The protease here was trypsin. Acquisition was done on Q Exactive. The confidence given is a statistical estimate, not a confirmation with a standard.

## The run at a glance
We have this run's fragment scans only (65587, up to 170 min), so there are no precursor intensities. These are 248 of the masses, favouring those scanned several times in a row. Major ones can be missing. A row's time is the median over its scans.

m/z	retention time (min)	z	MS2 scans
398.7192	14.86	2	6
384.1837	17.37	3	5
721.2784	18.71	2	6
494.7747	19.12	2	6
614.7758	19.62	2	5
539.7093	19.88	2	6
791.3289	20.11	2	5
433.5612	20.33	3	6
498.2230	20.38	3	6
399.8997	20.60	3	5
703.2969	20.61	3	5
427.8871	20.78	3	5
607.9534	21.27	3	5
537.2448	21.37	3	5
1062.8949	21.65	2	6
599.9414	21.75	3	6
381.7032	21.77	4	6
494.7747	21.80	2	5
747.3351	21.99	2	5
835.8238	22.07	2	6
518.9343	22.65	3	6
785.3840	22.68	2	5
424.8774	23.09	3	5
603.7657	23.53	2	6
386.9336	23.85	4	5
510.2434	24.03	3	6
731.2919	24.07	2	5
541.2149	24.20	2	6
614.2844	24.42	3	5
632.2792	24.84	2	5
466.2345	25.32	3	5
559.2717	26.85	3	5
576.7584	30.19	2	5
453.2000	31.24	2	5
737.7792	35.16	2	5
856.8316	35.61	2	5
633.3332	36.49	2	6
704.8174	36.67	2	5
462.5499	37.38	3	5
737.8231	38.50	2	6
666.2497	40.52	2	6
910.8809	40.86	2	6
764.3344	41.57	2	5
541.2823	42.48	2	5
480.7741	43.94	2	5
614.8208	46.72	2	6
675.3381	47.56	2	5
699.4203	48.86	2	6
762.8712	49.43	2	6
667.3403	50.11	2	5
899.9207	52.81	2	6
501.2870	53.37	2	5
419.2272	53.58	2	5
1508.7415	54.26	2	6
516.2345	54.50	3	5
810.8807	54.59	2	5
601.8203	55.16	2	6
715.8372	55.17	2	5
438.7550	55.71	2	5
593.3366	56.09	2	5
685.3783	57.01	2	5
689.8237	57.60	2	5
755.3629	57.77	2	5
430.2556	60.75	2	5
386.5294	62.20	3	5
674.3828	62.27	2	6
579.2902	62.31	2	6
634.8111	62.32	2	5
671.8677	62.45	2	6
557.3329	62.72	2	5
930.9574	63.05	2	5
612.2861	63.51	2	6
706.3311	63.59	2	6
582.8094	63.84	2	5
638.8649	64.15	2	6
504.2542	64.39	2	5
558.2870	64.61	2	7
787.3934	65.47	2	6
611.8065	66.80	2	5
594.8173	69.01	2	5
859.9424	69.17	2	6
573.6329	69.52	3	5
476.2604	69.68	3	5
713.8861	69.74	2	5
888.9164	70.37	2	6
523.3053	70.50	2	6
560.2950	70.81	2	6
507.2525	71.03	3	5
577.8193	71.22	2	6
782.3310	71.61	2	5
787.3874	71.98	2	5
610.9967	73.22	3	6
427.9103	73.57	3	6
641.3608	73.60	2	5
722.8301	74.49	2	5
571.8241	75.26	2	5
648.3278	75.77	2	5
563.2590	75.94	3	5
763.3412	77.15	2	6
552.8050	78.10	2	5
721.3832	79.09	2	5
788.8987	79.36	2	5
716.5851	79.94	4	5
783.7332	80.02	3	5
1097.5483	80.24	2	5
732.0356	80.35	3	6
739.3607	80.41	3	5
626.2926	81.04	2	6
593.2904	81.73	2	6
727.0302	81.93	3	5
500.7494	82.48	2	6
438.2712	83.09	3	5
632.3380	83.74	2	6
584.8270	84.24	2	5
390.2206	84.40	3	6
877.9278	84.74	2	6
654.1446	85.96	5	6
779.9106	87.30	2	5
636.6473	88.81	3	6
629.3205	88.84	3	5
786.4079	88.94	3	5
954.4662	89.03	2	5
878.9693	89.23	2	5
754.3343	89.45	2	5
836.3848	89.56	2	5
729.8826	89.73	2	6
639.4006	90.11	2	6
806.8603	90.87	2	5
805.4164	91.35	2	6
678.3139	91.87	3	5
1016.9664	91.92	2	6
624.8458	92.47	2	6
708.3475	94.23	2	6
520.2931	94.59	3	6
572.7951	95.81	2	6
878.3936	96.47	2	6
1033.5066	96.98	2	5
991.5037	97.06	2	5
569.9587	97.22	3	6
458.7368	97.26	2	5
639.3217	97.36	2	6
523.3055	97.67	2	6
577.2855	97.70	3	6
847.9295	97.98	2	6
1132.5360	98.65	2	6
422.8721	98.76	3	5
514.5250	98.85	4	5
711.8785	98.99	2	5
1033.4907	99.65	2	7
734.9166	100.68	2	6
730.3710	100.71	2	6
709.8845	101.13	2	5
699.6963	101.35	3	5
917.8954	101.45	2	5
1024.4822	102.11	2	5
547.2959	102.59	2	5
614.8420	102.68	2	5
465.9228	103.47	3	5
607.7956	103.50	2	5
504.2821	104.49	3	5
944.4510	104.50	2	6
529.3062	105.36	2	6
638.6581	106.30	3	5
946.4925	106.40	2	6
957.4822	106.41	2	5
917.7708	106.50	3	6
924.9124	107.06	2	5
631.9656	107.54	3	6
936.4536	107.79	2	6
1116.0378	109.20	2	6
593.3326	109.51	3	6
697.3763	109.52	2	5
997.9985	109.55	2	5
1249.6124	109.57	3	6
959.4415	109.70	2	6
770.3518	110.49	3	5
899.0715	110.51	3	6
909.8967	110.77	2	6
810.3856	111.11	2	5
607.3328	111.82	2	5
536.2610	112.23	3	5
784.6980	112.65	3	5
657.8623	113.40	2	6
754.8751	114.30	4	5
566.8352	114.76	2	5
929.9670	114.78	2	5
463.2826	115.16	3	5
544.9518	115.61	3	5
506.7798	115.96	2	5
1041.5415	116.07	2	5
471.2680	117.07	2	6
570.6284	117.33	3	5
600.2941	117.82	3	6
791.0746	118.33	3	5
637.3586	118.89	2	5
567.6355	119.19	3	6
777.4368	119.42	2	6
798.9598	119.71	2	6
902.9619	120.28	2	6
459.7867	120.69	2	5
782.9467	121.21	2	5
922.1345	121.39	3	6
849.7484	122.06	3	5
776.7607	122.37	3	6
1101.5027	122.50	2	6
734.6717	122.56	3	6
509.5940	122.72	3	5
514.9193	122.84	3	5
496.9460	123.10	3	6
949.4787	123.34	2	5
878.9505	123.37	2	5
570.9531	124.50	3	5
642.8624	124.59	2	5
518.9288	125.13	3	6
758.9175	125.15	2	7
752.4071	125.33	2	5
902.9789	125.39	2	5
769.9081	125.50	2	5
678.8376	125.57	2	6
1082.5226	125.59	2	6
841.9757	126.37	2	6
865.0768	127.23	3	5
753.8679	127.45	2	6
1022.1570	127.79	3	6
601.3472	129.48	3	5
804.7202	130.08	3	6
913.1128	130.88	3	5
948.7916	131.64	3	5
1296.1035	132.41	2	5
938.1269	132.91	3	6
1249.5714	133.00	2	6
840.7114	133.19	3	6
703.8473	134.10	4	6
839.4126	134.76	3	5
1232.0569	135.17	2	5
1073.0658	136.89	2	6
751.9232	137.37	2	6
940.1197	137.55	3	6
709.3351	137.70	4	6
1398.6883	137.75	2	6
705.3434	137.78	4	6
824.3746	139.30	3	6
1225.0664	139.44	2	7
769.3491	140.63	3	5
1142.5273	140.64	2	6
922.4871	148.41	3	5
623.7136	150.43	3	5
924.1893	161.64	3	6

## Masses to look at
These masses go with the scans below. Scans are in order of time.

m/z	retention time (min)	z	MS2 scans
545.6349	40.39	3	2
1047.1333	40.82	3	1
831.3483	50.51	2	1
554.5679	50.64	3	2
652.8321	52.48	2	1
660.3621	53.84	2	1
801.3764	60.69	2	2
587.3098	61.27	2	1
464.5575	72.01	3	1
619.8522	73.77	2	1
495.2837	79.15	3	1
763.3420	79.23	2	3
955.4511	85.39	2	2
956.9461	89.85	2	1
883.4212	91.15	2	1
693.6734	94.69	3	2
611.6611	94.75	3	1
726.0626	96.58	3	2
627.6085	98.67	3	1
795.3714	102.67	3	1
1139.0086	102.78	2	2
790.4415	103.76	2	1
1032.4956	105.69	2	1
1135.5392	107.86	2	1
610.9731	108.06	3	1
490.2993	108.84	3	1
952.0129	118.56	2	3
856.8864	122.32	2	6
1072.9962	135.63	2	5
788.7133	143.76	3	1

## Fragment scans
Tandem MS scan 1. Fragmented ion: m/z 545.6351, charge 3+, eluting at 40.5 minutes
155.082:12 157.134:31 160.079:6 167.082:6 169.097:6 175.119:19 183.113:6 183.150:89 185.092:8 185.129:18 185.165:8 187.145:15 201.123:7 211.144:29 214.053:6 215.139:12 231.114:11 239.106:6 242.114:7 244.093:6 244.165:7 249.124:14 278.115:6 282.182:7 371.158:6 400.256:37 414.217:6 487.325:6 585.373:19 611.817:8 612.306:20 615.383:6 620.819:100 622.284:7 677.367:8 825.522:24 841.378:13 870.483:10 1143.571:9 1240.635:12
Ion assignments: 400.256: y4, 870.483: y8, 1143.571: y11 +GSE, 1240.635: y12 +P, 620.819: y12²⁺, 677.367: y13²⁺ +L, 185.129: b2 +LA, 282.182: b3 +P, 611.817: y12-H2O²⁺, 612.306: y12-NH3²⁺, 157.134: a2, 155.082: int. PG, 169.097: int. AP, 183.150: int. PL-CO, 211.144: int. PL, 242.114: int. PGS, 244.093: int. EN, 371.158: int. PGSE
Leading candidate: LAPLPGSENNNKPGVK (very likely)

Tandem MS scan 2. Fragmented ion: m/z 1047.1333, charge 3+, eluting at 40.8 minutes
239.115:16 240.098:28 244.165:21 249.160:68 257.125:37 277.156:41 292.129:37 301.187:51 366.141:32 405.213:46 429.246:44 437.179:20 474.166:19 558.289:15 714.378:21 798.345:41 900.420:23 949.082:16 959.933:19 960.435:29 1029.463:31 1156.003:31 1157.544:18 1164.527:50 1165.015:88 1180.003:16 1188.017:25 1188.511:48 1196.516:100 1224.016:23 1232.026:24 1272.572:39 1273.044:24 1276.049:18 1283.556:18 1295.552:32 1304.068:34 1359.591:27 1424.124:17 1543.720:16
Ion assignments: 244.165: y2 +PK, 301.187: y3 +G, 1029.463: y10, 1232.026: y23²⁺, 277.156: b2 +IY, 405.213: b3 +Q, 1295.552: y25-NH3²⁺, 249.160: a2
Leading candidate: IYQQGSGVDPSMFSQNNEQNGEND[Methyl]NAGPK (long shot); or IYQQGSGVDPSMFSQNNEQNGE[Methyl]NDNAGPK (long shot)
The site of the modification is ambiguous.

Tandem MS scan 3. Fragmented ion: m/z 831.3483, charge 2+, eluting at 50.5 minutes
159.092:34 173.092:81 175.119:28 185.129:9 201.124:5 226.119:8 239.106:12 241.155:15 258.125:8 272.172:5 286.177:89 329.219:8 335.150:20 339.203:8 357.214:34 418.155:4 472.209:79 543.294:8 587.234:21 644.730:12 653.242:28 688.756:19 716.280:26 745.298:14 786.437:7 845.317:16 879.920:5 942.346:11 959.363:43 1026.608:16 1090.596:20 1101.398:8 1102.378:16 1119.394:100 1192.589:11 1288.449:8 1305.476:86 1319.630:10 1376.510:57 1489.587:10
Ion assignments: 175.119: y1 +R, 335.150: y2 +C[Carbamidomethyl], 472.209: y3 +H, 587.234: y4 +D, 716.280: y5 +E, 845.317: y6 +E, 959.363: y7 +N, 1119.394: y8 +C[Carbamidomethyl], 1305.476: y9 +W, 653.242: y9²⁺, 1376.510: y10 +A, 688.756: y10²⁺, 1489.587: y11 +L, 745.298: y11²⁺, 173.092: b2 +TA, 286.177: b3 +L, 357.214: b4 +A, 543.294: b5 +W, 942.346: y7-NH3, 1102.378: y8-NH3, 1288.449: y9-NH3, 644.730: y9-NH3²⁺, 339.203: b4-H2O, 329.219: a4, 185.129: int. AL, 258.125: int. AW, 418.155: int. AWC[Carbamidomethyl], 159.092: Imm-W
Leading candidate: TALAWC[Carbamidomethyl]NEEDHC[Carbamidomethyl]R (near certain)

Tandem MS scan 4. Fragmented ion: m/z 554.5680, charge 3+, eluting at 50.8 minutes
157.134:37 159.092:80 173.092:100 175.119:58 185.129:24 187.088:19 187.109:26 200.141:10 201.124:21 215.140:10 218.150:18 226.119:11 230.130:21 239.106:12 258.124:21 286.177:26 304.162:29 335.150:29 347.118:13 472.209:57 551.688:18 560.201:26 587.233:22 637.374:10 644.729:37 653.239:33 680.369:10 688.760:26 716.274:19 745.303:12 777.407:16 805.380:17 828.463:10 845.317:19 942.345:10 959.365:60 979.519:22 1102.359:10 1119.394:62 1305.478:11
Same neutral mass as scan 3, in a different charge state and at about the same time. The peaks in common include scan 3's y5, y6, y7, y8, y9, y9²⁺, y10²⁺ and y11²⁺.
Ion assignments: 175.119: y1 +R, 335.150: y2 +C[Carbamidomethyl], 472.209: y3 +H, 587.233: y4 +D, 716.274: y5 +E, 845.317: y6 +E, 959.365: y7 +N, 1119.394: y8 +C[Carbamidomethyl], 560.201: y8²⁺, 1305.478: y9 +W, 653.239: y9²⁺, 688.760: y10²⁺ +A, 745.303: y11²⁺ +L, 173.092: b2 +TA, 286.177: b3 +L, 942.345: y7-NH3, 1102.359: y8-NH3, 551.688: y8-NH3²⁺, 644.729: y9-NH3²⁺, 157.134: int. AL-CO, 185.129: int. AL, 230.130: int. AW-CO, 258.124: int. AW, 347.118: int. WC[Carbamidomethyl], 159.092: Imm-W
Leading candidate: TALAWC[Carbamidomethyl]NEEDHC[Carbamidomethyl]R (near certain)

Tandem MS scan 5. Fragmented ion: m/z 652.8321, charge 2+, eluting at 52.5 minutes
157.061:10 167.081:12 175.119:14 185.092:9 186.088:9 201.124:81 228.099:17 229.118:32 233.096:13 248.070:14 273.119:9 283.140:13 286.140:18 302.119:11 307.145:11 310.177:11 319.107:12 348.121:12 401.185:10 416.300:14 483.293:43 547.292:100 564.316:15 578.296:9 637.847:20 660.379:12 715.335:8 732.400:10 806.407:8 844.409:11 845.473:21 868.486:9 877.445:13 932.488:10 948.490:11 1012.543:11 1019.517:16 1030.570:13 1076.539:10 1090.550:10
Ion assignments: 547.292: y5, 660.379: y6 +I, 932.488: y9 +SGQ, 1019.517: y10 +S, 1076.539: y11 +G, 229.118: b2 +DL, 286.140: b3 +G, 483.293: y5-CH4SO, 868.486: y9-CH4SO, 1012.543: y11-CH4SO, 201.124: a2, 186.088: int. GQ, 273.119: int. SGQ, 302.119: int. PGM[Oxidation], 401.185: int. PGM[Oxidation]V
Leading candidate: DLGSSGQIPGM[Oxidation]VK (very likely)

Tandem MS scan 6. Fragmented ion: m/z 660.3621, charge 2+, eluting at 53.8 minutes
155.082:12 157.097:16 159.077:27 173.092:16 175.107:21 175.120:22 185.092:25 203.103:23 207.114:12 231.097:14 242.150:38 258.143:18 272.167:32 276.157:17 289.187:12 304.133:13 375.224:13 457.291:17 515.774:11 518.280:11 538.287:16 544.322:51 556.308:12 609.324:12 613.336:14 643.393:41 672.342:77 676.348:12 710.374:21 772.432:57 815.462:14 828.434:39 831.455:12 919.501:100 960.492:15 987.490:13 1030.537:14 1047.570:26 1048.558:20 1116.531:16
Ion assignments: 175.120: y1 +R, 457.291: y4 +GKP, 544.322: y5 +S, 643.393: y6 +V, 772.432: y7 +E, 919.501: y8 +F, 1047.570: y9 +Q, 159.077: b2 +SA, 1030.537: b10-NH3, 242.150: int. LQ
Leading candidate: SALQFEVSGKPR with an M+1 precursor (near certain)

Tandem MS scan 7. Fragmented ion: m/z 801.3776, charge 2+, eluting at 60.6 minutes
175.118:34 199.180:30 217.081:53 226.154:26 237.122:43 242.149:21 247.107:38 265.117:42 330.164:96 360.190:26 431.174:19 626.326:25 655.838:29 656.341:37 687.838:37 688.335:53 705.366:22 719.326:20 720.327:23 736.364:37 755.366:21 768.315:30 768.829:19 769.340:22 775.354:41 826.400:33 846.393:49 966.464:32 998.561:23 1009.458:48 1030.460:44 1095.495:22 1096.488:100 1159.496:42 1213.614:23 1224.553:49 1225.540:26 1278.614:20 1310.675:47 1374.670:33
Ion assignments: 431.174: y4, 688.335: y6 +TR, 775.354: y7 +S, 846.393: y8 +A, 1009.458: y9 +Y, 1096.488: y10 +S, 1224.553: y11 +Q, 265.117: b2 +YT, 247.107: b2-H2O, 360.190: b3-H2O, 719.326: b13-NH3²⁺, 237.122: a2
Leading candidate: YTIQSYASTRPEGE (near certain)

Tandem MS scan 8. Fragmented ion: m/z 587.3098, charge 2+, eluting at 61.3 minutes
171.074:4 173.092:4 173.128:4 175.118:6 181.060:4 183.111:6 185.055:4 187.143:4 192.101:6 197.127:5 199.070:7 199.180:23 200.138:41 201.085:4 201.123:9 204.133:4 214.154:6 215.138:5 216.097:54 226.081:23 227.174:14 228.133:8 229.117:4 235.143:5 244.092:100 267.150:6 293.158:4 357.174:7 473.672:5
Ion assignments: no ion series assigned
Leading candidate: no confident match

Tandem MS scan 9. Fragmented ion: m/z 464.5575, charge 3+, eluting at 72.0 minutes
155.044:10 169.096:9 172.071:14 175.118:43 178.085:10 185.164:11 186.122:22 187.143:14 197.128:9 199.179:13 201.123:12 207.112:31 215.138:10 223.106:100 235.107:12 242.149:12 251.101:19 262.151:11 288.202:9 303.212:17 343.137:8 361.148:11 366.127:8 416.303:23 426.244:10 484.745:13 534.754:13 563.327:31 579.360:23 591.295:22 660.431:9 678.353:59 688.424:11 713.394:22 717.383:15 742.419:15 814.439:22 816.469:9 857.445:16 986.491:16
Ion assignments: 175.118: y1 +R, 303.212: y2 +K, 416.303: y3 +L, 579.360: y4 +Y, 742.419: y5 +Y, 857.445: y6 +D, 986.491: y7 +E, 172.071: b2 +GN, 484.745: y7-H2O²⁺, 155.044: b2-NH3
Leading candidate: GNSFEDYYLKR (near certain)

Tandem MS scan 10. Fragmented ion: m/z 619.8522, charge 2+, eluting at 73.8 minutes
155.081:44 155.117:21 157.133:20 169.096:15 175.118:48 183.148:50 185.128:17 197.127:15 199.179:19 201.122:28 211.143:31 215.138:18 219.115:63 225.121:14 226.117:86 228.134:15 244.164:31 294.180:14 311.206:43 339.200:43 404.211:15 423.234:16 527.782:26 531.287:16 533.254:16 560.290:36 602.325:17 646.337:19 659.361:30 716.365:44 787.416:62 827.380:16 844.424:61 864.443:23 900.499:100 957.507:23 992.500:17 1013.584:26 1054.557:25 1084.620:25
Ion assignments: 175.118: y1 +R, 423.234: y3 +TF, 560.290: y4 +H, 659.361: y5 +V, 787.416: y6 +Q, 900.499: y7 +L, 1013.584: y8 +I, 1084.620: y9 +A, 155.081: b2 +GP, 226.117: b3 +A, 339.200: b4 +I, 311.206: a4, 157.133: int. AI-CO, 169.096: int. PA, 185.128: int. AI, 228.134: int. QV
Leading candidate: GPAILQVHTFR (near certain)

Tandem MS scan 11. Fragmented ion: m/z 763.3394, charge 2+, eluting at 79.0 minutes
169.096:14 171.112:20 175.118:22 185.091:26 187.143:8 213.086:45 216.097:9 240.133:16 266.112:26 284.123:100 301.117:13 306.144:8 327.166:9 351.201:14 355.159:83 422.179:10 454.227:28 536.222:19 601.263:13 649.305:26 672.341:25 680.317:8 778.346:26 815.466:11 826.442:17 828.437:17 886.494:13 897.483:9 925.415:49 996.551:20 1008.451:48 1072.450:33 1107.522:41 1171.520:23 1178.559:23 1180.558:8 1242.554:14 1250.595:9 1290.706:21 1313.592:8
Ion assignments: 175.118: y1 +R, 1072.450: y8, 1171.520: y9 +V, 1242.554: y10 +A, 1313.592: y11 +A, 213.086: b2 +DP, 284.123: b3 +A, 355.159: b4 +A, 454.227: b5 +V, 266.112: b3-H2O, 185.091: a2, 327.166: a4, 169.096: int. PA, 171.112: int. AV, 240.133: int. PAA
Leading candidate: DPAAVM[Dioxidation]FEINAC[Carbamidomethyl]R (toss-up)

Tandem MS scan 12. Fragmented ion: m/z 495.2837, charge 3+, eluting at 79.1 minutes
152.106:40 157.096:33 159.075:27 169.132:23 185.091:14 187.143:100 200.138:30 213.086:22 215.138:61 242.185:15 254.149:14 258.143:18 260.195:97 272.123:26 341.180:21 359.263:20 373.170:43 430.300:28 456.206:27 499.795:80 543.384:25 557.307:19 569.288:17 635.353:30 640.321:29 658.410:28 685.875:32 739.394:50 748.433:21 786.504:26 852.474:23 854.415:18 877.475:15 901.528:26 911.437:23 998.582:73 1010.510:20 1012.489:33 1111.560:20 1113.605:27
Ion assignments: 260.195: y2 +LK, 359.263: y3 +V, 430.300: y4 +A, 543.384: y5 +I, 658.410: y6 +D, 786.504: y7 +K, 901.528: y8 +D, 998.582: y9 +P, 499.795: y9²⁺, 1113.605: y10 +D, 557.307: y10²⁺, 635.353: y12²⁺ +GV, 685.875: y13²⁺ +T, 215.138: b2 +LT, 242.185: y2-H2O, 254.149: b3-H2O, 187.143: a2, 157.096: int. GV, 159.075: int. TG, 185.091: int. DP-CO, 213.086: int. DP, 258.143: int. TGV, 272.123: int. GVD, 341.180: int. PDK, 373.170: int. TGVD, 456.206: int. DPDK, 569.288: int. PDKDI
Leading candidate: LTGVDPDKDIAVLK (near certain)

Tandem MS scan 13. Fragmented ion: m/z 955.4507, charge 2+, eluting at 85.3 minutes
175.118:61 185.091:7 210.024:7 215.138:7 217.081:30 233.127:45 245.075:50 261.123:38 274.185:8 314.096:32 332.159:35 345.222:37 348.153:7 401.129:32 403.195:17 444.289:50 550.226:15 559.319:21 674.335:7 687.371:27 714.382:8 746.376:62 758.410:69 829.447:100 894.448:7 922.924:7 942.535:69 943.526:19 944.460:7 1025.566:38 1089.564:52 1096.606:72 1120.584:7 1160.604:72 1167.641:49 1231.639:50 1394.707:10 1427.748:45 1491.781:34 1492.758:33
Ion assignments: no ion series assigned
Leading candidate: unidentified

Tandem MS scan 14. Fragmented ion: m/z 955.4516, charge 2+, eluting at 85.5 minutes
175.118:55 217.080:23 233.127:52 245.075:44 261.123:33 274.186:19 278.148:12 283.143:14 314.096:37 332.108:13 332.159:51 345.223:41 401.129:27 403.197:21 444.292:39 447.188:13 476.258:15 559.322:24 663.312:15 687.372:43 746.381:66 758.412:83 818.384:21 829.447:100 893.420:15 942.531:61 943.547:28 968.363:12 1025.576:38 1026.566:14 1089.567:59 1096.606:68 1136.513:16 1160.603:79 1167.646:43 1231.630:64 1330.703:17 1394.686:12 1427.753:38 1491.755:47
Ion assignments: no ion series assigned
Leading candidate: no peptide assigned

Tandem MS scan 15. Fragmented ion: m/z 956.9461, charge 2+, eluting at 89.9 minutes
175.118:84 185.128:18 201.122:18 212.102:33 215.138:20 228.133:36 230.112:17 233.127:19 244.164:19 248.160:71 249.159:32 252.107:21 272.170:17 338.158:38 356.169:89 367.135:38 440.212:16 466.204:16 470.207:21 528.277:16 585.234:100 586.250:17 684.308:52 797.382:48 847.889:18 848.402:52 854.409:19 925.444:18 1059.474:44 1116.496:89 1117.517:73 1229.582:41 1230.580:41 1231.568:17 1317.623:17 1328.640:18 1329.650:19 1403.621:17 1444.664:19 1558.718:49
Ion assignments: 248.160: y2 +TK, 1059.474: y8, 1116.496: y9 +G, 1229.582: y10 +L, 1328.640: y11 +V, 847.889: y14²⁺ +HND, 356.169: b3 +AFH, 470.207: b4 +N, 585.234: b5 +D, 684.308: b6 +V, 797.382: b7 +L, 854.409: b8 +G, 338.158: b3-H2O, 201.122: int. VT, 252.107: int. HN, 367.135: int. HND, 466.204: int. HNDV, 1230.580: y10 13C, 1329.650: y11 13C
Leading candidate: AFHNDVLGP[Oxidation]YC[Carbamidomethyl]EFVTK (likely)

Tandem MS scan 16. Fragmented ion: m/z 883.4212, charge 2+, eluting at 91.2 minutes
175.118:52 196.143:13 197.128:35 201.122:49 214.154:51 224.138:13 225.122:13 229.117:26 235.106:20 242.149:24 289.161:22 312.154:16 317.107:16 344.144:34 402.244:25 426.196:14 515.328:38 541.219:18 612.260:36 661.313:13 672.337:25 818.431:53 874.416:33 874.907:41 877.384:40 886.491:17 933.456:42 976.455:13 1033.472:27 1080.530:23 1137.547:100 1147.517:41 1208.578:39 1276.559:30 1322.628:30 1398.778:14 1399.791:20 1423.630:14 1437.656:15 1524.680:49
Ion assignments: 175.118: y1 +R, 289.161: y2 +N, 402.244: y3 +L, 515.328: y4 +I, 818.431: y7 +STD, 933.456: y8 +D, 1080.530: y9 +F, 1137.547: y10 +G, 1208.578: y11 +A, 1322.628: y12 +N, 1437.656: y13 +D, 1524.680: y14 +S, 242.149: b2 +QL, 224.138: b2-H2O, 225.122: b2-NH3, 312.154: b3-NH3, 426.196: b4-H2O, 541.219: b5-NH3, 612.260: b6-NH3, 214.154: a2, 874.416: p-H2O²⁺, 874.907: p-NH3²⁺, 201.122: int. LS, 229.117: int. DI, 317.107: int. SDN
Leading candidate: QLSDNAGFDSTDILNR (near certain)

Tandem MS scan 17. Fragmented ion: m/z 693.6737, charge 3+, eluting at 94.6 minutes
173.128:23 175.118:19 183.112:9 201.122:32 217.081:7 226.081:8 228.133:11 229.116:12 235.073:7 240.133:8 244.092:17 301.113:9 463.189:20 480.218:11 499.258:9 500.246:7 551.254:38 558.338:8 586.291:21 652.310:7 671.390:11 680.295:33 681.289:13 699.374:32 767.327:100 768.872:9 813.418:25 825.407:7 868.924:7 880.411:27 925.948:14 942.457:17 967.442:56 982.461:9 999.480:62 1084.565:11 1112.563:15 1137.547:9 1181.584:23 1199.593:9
Ion assignments: 175.118: y1 +R, 480.218: y3 +W[Dioxidation]S, 551.254: y4 +A, 680.295: y5 +E, 767.327: y6 +S, 880.411: y7 +L, 967.442: y8 +S, 1137.547: y10 +GL, 499.258: b4, 586.291: b5 +S, 699.374: b6 +L, 813.418: b7 +N, 942.457: b8 +E, 999.480: b9 +G, 500.246: b9²⁺, 1112.563: b10 +L, 1199.593: b11 +S, 463.189: y3-NH3, 982.461: b9-NH3, 1181.584: b11-H2O, 1084.565: a10, 173.128: int. SL-CO, 183.112: int. SL-H2O, 201.122: int. SL, 217.081: int. SE, 226.081: int. EN-H2O, 228.133: int. LN, 229.116: int. VE, 244.092: int. EN, 301.113: int. NEG
Leading candidate: RVENSLNEGLSLSEAW[Dioxidation]SR (very likely)

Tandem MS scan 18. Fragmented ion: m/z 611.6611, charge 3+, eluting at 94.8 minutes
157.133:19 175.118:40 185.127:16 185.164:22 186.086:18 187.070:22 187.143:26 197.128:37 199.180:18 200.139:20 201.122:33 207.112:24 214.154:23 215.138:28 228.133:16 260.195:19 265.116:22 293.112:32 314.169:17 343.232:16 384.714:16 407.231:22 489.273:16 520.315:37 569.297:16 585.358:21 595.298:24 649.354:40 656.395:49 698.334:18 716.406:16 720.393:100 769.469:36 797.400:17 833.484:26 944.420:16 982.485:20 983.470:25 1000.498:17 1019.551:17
Ion assignments: 260.195: y2 +LK, 407.231: y3 +M[Oxidation], 520.315: y4 +I, 649.354: y5 +E, 720.393: y6 +A, 833.484: y7 +I, 1019.551: y9 +GE, 1000.498: b9, 343.232: y3-CH4SO, 585.358: y5-CH4SO, 656.395: y6-CH4SO, 569.297: b5-NH3, 698.334: b6-NH3, 797.400: b7-NH3, 982.485: b9-H2O, 983.470: b9-NH3, 214.154: a2, 314.169: int. EIA
Leading candidate: QLTKDEVGEIAEIM[Oxidation]LK (very likely)

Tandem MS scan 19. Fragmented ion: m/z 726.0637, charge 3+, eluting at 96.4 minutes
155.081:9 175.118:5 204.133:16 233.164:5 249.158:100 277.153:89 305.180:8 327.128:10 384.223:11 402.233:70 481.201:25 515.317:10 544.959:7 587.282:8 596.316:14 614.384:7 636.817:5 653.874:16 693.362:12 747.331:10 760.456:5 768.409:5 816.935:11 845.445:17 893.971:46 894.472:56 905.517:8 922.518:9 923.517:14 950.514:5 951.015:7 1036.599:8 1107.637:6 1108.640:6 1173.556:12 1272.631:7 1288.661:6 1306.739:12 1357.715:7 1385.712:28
Ion assignments: 204.133: y2 +GK, 305.180: y3 +T, 402.233: y4 +P, 515.317: y5 +L, 614.384: y6 +V, 1306.739: y12, 653.874: y12²⁺, 768.409: y15²⁺ +GGD, 816.935: y16²⁺ +P, 845.445: y17²⁺ +G, 893.971: y18²⁺ +P, 596.316: y18³⁺, 950.514: y19²⁺ +L, 277.153: b2 +YI, 384.223: y4-H2O, 249.158: a2, 155.081: int. PG, 327.128: int. NPD, 481.201: int. PGPGGD, 693.362: int. PIRNPD, 894.472: y18²⁺ 13C, 951.015: y19²⁺ 13C
Leading candidate: YILPGPGGDPIRNPDVLPTGK (near certain)

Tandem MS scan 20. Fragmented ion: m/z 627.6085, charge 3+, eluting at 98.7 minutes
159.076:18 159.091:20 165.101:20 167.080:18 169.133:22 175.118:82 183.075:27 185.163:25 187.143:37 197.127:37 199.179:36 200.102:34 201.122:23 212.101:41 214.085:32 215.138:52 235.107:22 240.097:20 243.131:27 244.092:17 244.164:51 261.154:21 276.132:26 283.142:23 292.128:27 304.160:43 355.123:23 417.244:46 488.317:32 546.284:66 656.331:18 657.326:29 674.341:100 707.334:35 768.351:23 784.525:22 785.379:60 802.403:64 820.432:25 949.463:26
Ion assignments: 175.118: y1 +R, 304.160: y2 +E, 417.244: y3 +I, 546.284: y4 +E, 674.341: y5 +Q, 802.403: y6 +Q, 949.463: y7 +F, 292.128: b2 +YQ, 656.331: y5-H2O, 785.379: y6-NH3, 215.138: int. EI-CO, 243.131: int. EI, 276.132: int. FQ, 159.091: Imm-W
Leading candidate: YQW[Dioxidation]DSGYFQQEIER (likely)

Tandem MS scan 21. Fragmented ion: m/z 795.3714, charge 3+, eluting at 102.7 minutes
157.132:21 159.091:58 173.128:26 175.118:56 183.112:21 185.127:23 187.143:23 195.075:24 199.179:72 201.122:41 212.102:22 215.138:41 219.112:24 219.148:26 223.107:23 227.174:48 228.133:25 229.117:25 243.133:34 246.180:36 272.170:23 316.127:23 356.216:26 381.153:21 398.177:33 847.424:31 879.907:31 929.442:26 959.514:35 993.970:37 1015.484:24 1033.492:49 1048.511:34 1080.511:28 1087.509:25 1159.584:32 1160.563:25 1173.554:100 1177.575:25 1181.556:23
Ion assignments: 246.180: y2 +VK, 1173.554: y11, 879.907: y16²⁺, 929.442: y17²⁺ +V, 993.970: y18²⁺ +E, 212.102: b2 +NP, 398.177: b3 +W, 195.075: b2-NH3, 381.153: b3-NH3, 159.091: Imm-W
Leading candidate: NPWEVFAETHPEGTEVEGEVK (very likely)

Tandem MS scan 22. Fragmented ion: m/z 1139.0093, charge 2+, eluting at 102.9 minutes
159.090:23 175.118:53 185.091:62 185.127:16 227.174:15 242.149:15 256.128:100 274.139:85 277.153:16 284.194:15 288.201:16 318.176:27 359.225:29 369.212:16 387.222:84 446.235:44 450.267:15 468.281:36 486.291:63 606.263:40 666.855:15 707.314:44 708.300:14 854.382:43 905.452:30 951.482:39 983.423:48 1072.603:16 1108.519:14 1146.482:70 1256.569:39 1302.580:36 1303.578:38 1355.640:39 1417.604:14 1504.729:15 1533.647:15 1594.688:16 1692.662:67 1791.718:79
Ion assignments: no ion series assigned
Leading candidate: no reliable match

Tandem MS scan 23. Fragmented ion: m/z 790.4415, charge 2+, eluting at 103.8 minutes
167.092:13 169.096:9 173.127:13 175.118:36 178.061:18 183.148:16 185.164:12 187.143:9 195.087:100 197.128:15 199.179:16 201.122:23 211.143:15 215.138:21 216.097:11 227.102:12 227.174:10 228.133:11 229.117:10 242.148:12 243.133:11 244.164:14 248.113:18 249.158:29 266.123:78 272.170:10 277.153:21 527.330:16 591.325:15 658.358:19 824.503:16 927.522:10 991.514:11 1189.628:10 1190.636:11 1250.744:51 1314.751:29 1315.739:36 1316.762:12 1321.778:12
Ion assignments: 175.118: y1 +R, 591.325: y5, 991.514: y9, 195.087: b2 +GH, 266.123: b3 +A, 527.330: y5-CH4SO, 927.522: y9-CH4SO, 1250.744: y12-CH4SO, 1321.778: y13-CH4SO, 248.113: b3-H2O, 167.092: a2
Leading candidate: GHAPLLTALDIGVM[Oxidation]R (very likely)

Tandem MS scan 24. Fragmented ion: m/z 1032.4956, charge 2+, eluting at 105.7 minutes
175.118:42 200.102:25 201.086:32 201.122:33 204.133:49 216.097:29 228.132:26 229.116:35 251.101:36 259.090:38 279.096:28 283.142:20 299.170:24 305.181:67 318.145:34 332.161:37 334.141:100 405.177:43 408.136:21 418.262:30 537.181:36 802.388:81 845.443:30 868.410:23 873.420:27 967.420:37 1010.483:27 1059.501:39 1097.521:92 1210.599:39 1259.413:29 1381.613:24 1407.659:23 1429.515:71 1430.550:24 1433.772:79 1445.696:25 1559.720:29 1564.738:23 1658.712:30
Ion assignments: 175.118: y1 +R, 868.410: y7, 1010.483: y9 +AA, 1097.521: y10 +S, 1210.599: y11 +I, 1559.720: y14 +DSF
Leading candidate: SSLNTDSFISAASFQETTR with an M+2 precursor (very likely)

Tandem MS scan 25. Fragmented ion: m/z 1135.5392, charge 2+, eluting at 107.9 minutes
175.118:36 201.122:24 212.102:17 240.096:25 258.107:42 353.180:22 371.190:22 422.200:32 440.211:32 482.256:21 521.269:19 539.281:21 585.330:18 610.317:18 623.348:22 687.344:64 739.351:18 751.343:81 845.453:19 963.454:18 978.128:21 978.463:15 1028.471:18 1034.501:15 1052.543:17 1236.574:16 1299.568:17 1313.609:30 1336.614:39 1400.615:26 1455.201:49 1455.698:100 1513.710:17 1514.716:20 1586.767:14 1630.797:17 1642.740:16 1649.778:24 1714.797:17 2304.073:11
Ion assignments: 751.343: y7, 1299.568: y12, 1400.615: y13 +T, 1513.710: y14 +I, 1642.740: y15 +E, 258.107: b2 +EQ, 371.190: b3 +L, 201.122: y2-NH3, 687.344: y7-CH4SO, 963.454: y9-CH4SO, 1034.501: y10-CH4SO, 1336.614: y13-CH4SO, 1649.778: y16-CH4SO, 240.096: b2-H2O, 353.180: b3-H2O, 440.211: b4-H2O, 539.281: b5-H2O, 610.317: b6-H2O, 739.351: b7-H2O, 1514.716: y14 13C
Leading candidate: EQLSVAEITNSAFEPASM[Oxidation]MAK (toss-up); or EQLSVAEITNSAFEPASMM[Oxidation]AK (toss-up)
The site of the modification is ambiguous.

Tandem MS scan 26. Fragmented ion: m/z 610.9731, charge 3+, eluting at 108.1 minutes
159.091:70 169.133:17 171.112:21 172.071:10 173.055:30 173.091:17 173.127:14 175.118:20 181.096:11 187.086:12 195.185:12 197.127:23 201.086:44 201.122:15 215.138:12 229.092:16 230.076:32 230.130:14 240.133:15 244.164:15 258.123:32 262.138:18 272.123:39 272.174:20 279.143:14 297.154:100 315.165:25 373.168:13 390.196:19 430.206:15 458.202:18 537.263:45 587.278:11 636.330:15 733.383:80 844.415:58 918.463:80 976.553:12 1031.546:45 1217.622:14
Ion assignments: 262.138: y2 +DK, 390.196: y3 +Q, 537.263: y4 +F, 636.330: y5 +V, 733.383: y6 +P, 918.463: y8 +GQ, 1031.546: y9 +L, 1217.622: y10 +W, 173.055: b2 +GD, 230.076: b3 +G, 373.168: y3-NH3, 187.086: y3-NH3²⁺, 844.415: y7-NH3, 169.133: int. PV-CO, 171.112: int. GI, 173.091: int. AE-CO, 197.127: int. PV, 201.086: int. AE, 230.130: int. AW-CO, 258.123: int. AW, 272.123: int. AEA, 458.202: int. AEAW, 587.278: int. PVFQD, 159.091: Imm-W
Leading candidate: GDGIAEAWLGQPVFQDK (likely)

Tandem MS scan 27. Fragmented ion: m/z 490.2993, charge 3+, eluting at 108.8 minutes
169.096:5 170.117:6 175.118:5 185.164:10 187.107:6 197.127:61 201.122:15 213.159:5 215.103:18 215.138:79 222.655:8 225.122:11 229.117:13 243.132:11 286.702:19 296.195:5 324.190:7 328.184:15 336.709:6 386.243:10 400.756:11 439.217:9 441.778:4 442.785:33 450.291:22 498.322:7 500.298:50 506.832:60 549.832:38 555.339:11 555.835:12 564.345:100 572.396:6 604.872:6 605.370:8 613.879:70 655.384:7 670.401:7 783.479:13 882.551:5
Ion assignments: 572.396: y4, 286.702: y4²⁺, 400.756: y6²⁺ +LD, 450.291: y7²⁺ +V, 506.832: y8²⁺ +L, 564.345: y9²⁺ +D, 613.879: y10²⁺ +V, 243.132: b2 +EI, 670.401: y5-NH3, 783.479: y6-NH3, 882.551: y7-NH3, 441.778: y7-NH3²⁺, 498.322: y8-NH3²⁺, 555.339: y9-H2O²⁺, 555.835: y9-NH3²⁺, 604.872: y10-H2O²⁺, 605.370: y10-NH3²⁺, 225.122: b2-H2O, 324.190: b3-H2O, 439.217: b4-H2O, 215.138: a2, 185.164: int. IV-CO, 187.107: int. VD-CO, 201.122: int. DL-CO, 213.159: int. IV, 215.103: int. VD, 229.117: int. DL, 328.184: int. IVD
Leading candidate: EIVDLVLDRIRK (near certain)

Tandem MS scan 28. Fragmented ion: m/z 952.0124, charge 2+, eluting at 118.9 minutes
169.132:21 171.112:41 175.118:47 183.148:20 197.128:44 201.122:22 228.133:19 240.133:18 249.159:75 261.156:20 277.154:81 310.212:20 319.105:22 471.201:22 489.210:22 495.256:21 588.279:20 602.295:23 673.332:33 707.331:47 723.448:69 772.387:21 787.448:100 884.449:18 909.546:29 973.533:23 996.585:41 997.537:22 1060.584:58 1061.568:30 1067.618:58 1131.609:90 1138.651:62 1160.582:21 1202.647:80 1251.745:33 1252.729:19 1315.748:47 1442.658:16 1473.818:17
Ion assignments: 175.118: y1 +R, 787.448: y7, 973.533: y9 +SV, 1060.584: y10 +S, 1131.609: y11 +A, 1202.647: y12 +A, 1315.748: y13 +L, 1473.818: y15 +SA, 171.112: b2 +VA, 588.279: b6, 723.448: y7-CH4SO, 909.546: y9-CH4SO, 996.585: y10-CH4SO, 1067.618: y11-CH4SO, 1138.651: y12-CH4SO, 1251.745: y13-CH4SO, 319.105: int. C[Carbamidomethyl]SA
Leading candidate: VAVC[Carbamidomethyl]SALAASSVPALLM[Oxidation]AR (near certain)

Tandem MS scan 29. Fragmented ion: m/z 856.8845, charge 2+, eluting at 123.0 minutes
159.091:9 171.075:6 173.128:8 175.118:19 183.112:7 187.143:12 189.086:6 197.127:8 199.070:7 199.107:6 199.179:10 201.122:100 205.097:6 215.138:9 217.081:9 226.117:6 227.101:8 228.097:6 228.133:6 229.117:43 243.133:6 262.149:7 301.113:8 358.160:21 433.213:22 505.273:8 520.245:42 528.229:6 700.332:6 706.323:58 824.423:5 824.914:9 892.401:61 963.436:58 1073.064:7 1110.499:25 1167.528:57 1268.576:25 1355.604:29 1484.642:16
Ion assignments: 175.118: y1 +R, 262.149: y2 +S, 433.213: y4 +GN, 520.245: y5 +S, 706.323: y6 +W, 892.401: y7 +W, 963.436: y8 +A, 1110.499: y9 +F, 1167.528: y10 +G, 1268.576: y11 +T, 1355.604: y12 +S, 1484.642: y13 +E, 229.117: b2 +DI, 358.160: b3 +E, 528.229: b5-H2O, 201.122: a2, 171.075: int. ST-H2O, 189.086: int. ST, 199.070: int. ES-H2O, 205.097: int. GF, 215.138: int. IE-CO, 217.081: int. ES, 243.133: int. IE, 159.091: Imm-W
Leading candidate: DIESTGFAWWSGNSR (near certain)

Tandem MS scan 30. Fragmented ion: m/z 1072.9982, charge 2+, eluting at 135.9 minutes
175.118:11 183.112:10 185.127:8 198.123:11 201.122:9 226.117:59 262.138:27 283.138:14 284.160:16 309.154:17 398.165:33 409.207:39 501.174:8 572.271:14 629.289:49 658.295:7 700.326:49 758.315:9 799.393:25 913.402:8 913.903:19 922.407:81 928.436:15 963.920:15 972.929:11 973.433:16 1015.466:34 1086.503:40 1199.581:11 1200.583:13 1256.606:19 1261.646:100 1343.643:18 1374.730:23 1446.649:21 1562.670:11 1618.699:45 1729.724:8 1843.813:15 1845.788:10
Ion assignments: 262.138: y2 +DK, 409.207: y3 +F, 572.271: y4 +Y, 629.289: y5 +G, 700.326: y6 +A, 799.393: y7 +V, 928.436: y8 +E, 1015.466: y9 +S, 1086.503: y10 +A, 1199.581: y11 +L, 1256.606: y12 +G, 1343.643: y13 +S, 1446.649: y14 +C, 1618.699: y16 +GD, 1843.813: y18 +PQ, 922.407: y18²⁺, 972.929: y19²⁺ +T, 201.122: b2 +LS, 1729.724: y17-NH3, 913.402: y18-H2O²⁺, 963.920: y19-H2O²⁺, 183.112: b2-H2O, 284.160: b3-H2O, 185.127: int. LA, 198.123: int. PQ-CO, 226.117: int. PQ, 283.138: int. PQG, 398.165: int. PQGD, 501.174: int. PQGDC, 973.433: y19²⁺ 13C, 1200.583: y11 13C
Leading candidate: LSTPQGDCSGLASEVAGYFDK (near certain)

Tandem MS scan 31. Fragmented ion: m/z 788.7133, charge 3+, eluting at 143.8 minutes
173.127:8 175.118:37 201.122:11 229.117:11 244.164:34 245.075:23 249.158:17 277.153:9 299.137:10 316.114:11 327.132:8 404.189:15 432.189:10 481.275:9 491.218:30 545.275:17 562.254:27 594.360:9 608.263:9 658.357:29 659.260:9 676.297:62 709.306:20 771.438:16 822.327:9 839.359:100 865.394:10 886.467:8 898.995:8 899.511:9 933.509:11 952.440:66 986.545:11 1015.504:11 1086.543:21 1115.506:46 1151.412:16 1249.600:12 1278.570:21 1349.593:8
Ion assignments: 175.118: y1 +R, 404.189: y3 +ND, 491.218: y4 +S, 562.254: y5 +A, 676.297: y6 +N, 839.359: y7 +Y, 952.440: y8 +L, 1115.506: y9 +Y, 1278.570: y10 +Y, 1349.593: y11 +A, 432.189: b5, 545.275: b6 +L, 658.357: b7 +L, 771.438: b8 +I, 886.467: b9 +D, 1015.504: b10 +E, 1086.543: b11 +A, 1249.600: b12 +Y, 822.327: y7-NH3, 481.275: b6-CH4SO, 594.360: b7-CH4SO, 201.122: int. ID-CO, 229.117: int. ID, 245.075: int. DE, 249.158: int. YL-CO, 277.153: int. YL, 299.137: int. YY-CO, 316.114: int. DEA, 327.132: int. YY
Leading candidate: AM[Oxidation]GGVLLIDEAYYLYNASNDR (near certain)

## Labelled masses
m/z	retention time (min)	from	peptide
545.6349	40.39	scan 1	LAPLPGSENNNKPGVK
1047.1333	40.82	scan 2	IYQQGSGVDPSMFSQNNEQNGEND[Methyl]NAGPK (only a guess)
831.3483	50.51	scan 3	TALAWC[Carbamidomethyl]NEEDHC[Carbamidomethyl]R
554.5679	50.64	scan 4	TALAWC[Carbamidomethyl]NEEDHC[Carbamidomethyl]R
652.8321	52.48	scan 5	DLGSSGQIPGM[Oxidation]VK
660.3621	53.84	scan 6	SALQFEVSGKPR with an M+1 precursor
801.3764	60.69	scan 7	YTIQSYASTRPEGE
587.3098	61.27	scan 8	unknown
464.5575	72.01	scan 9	GNSFEDYYLKR
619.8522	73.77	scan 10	GPAILQVHTFR
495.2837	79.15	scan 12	LTGVDPDKDIAVLK
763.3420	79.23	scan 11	DPAAVM[Dioxidation]FEINAC[Carbamidomethyl]R (only a guess)
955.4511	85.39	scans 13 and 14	unknown
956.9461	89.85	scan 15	AFHNDVLGP[Oxidation]YC[Carbamidomethyl]EFVTK (uncertain)
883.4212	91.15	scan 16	QLSDNAGFDSTDILNR
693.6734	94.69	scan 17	RVENSLNEGLSLSEAW[Dioxidation]SR
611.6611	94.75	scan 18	QLTKDEVGEIAEIM[Oxidation]LK
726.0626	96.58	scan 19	YILPGPGGDPIRNPDVLPTGK
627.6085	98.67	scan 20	YQW[Dioxidation]DSGYFQQEIER (uncertain)
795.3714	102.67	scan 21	NPWEVFAETHPEGTEVEGEVK
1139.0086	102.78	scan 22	unknown
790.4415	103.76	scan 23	GHAPLLTALDIGVM[Oxidation]R
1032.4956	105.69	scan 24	SSLNTDSFISAASFQETTR with an M+2 precursor
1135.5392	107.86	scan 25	EQLSVAEITNSAFEPASM[Oxidation]MAK (site uncertain)
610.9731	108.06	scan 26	GDGIAEAWLGQPVFQDK (uncertain)
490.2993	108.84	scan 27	EIVDLVLDRIRK
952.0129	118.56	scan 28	VAVC[Carbamidomethyl]SALAASSVPALLM[Oxidation]AR
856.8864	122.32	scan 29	DIESTGFAWWSGNSR
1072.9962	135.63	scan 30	LSTPQGDCSGLASEVAGYFDK
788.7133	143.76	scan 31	AM[Oxidation]GGVLLIDEAYYLYNASNDR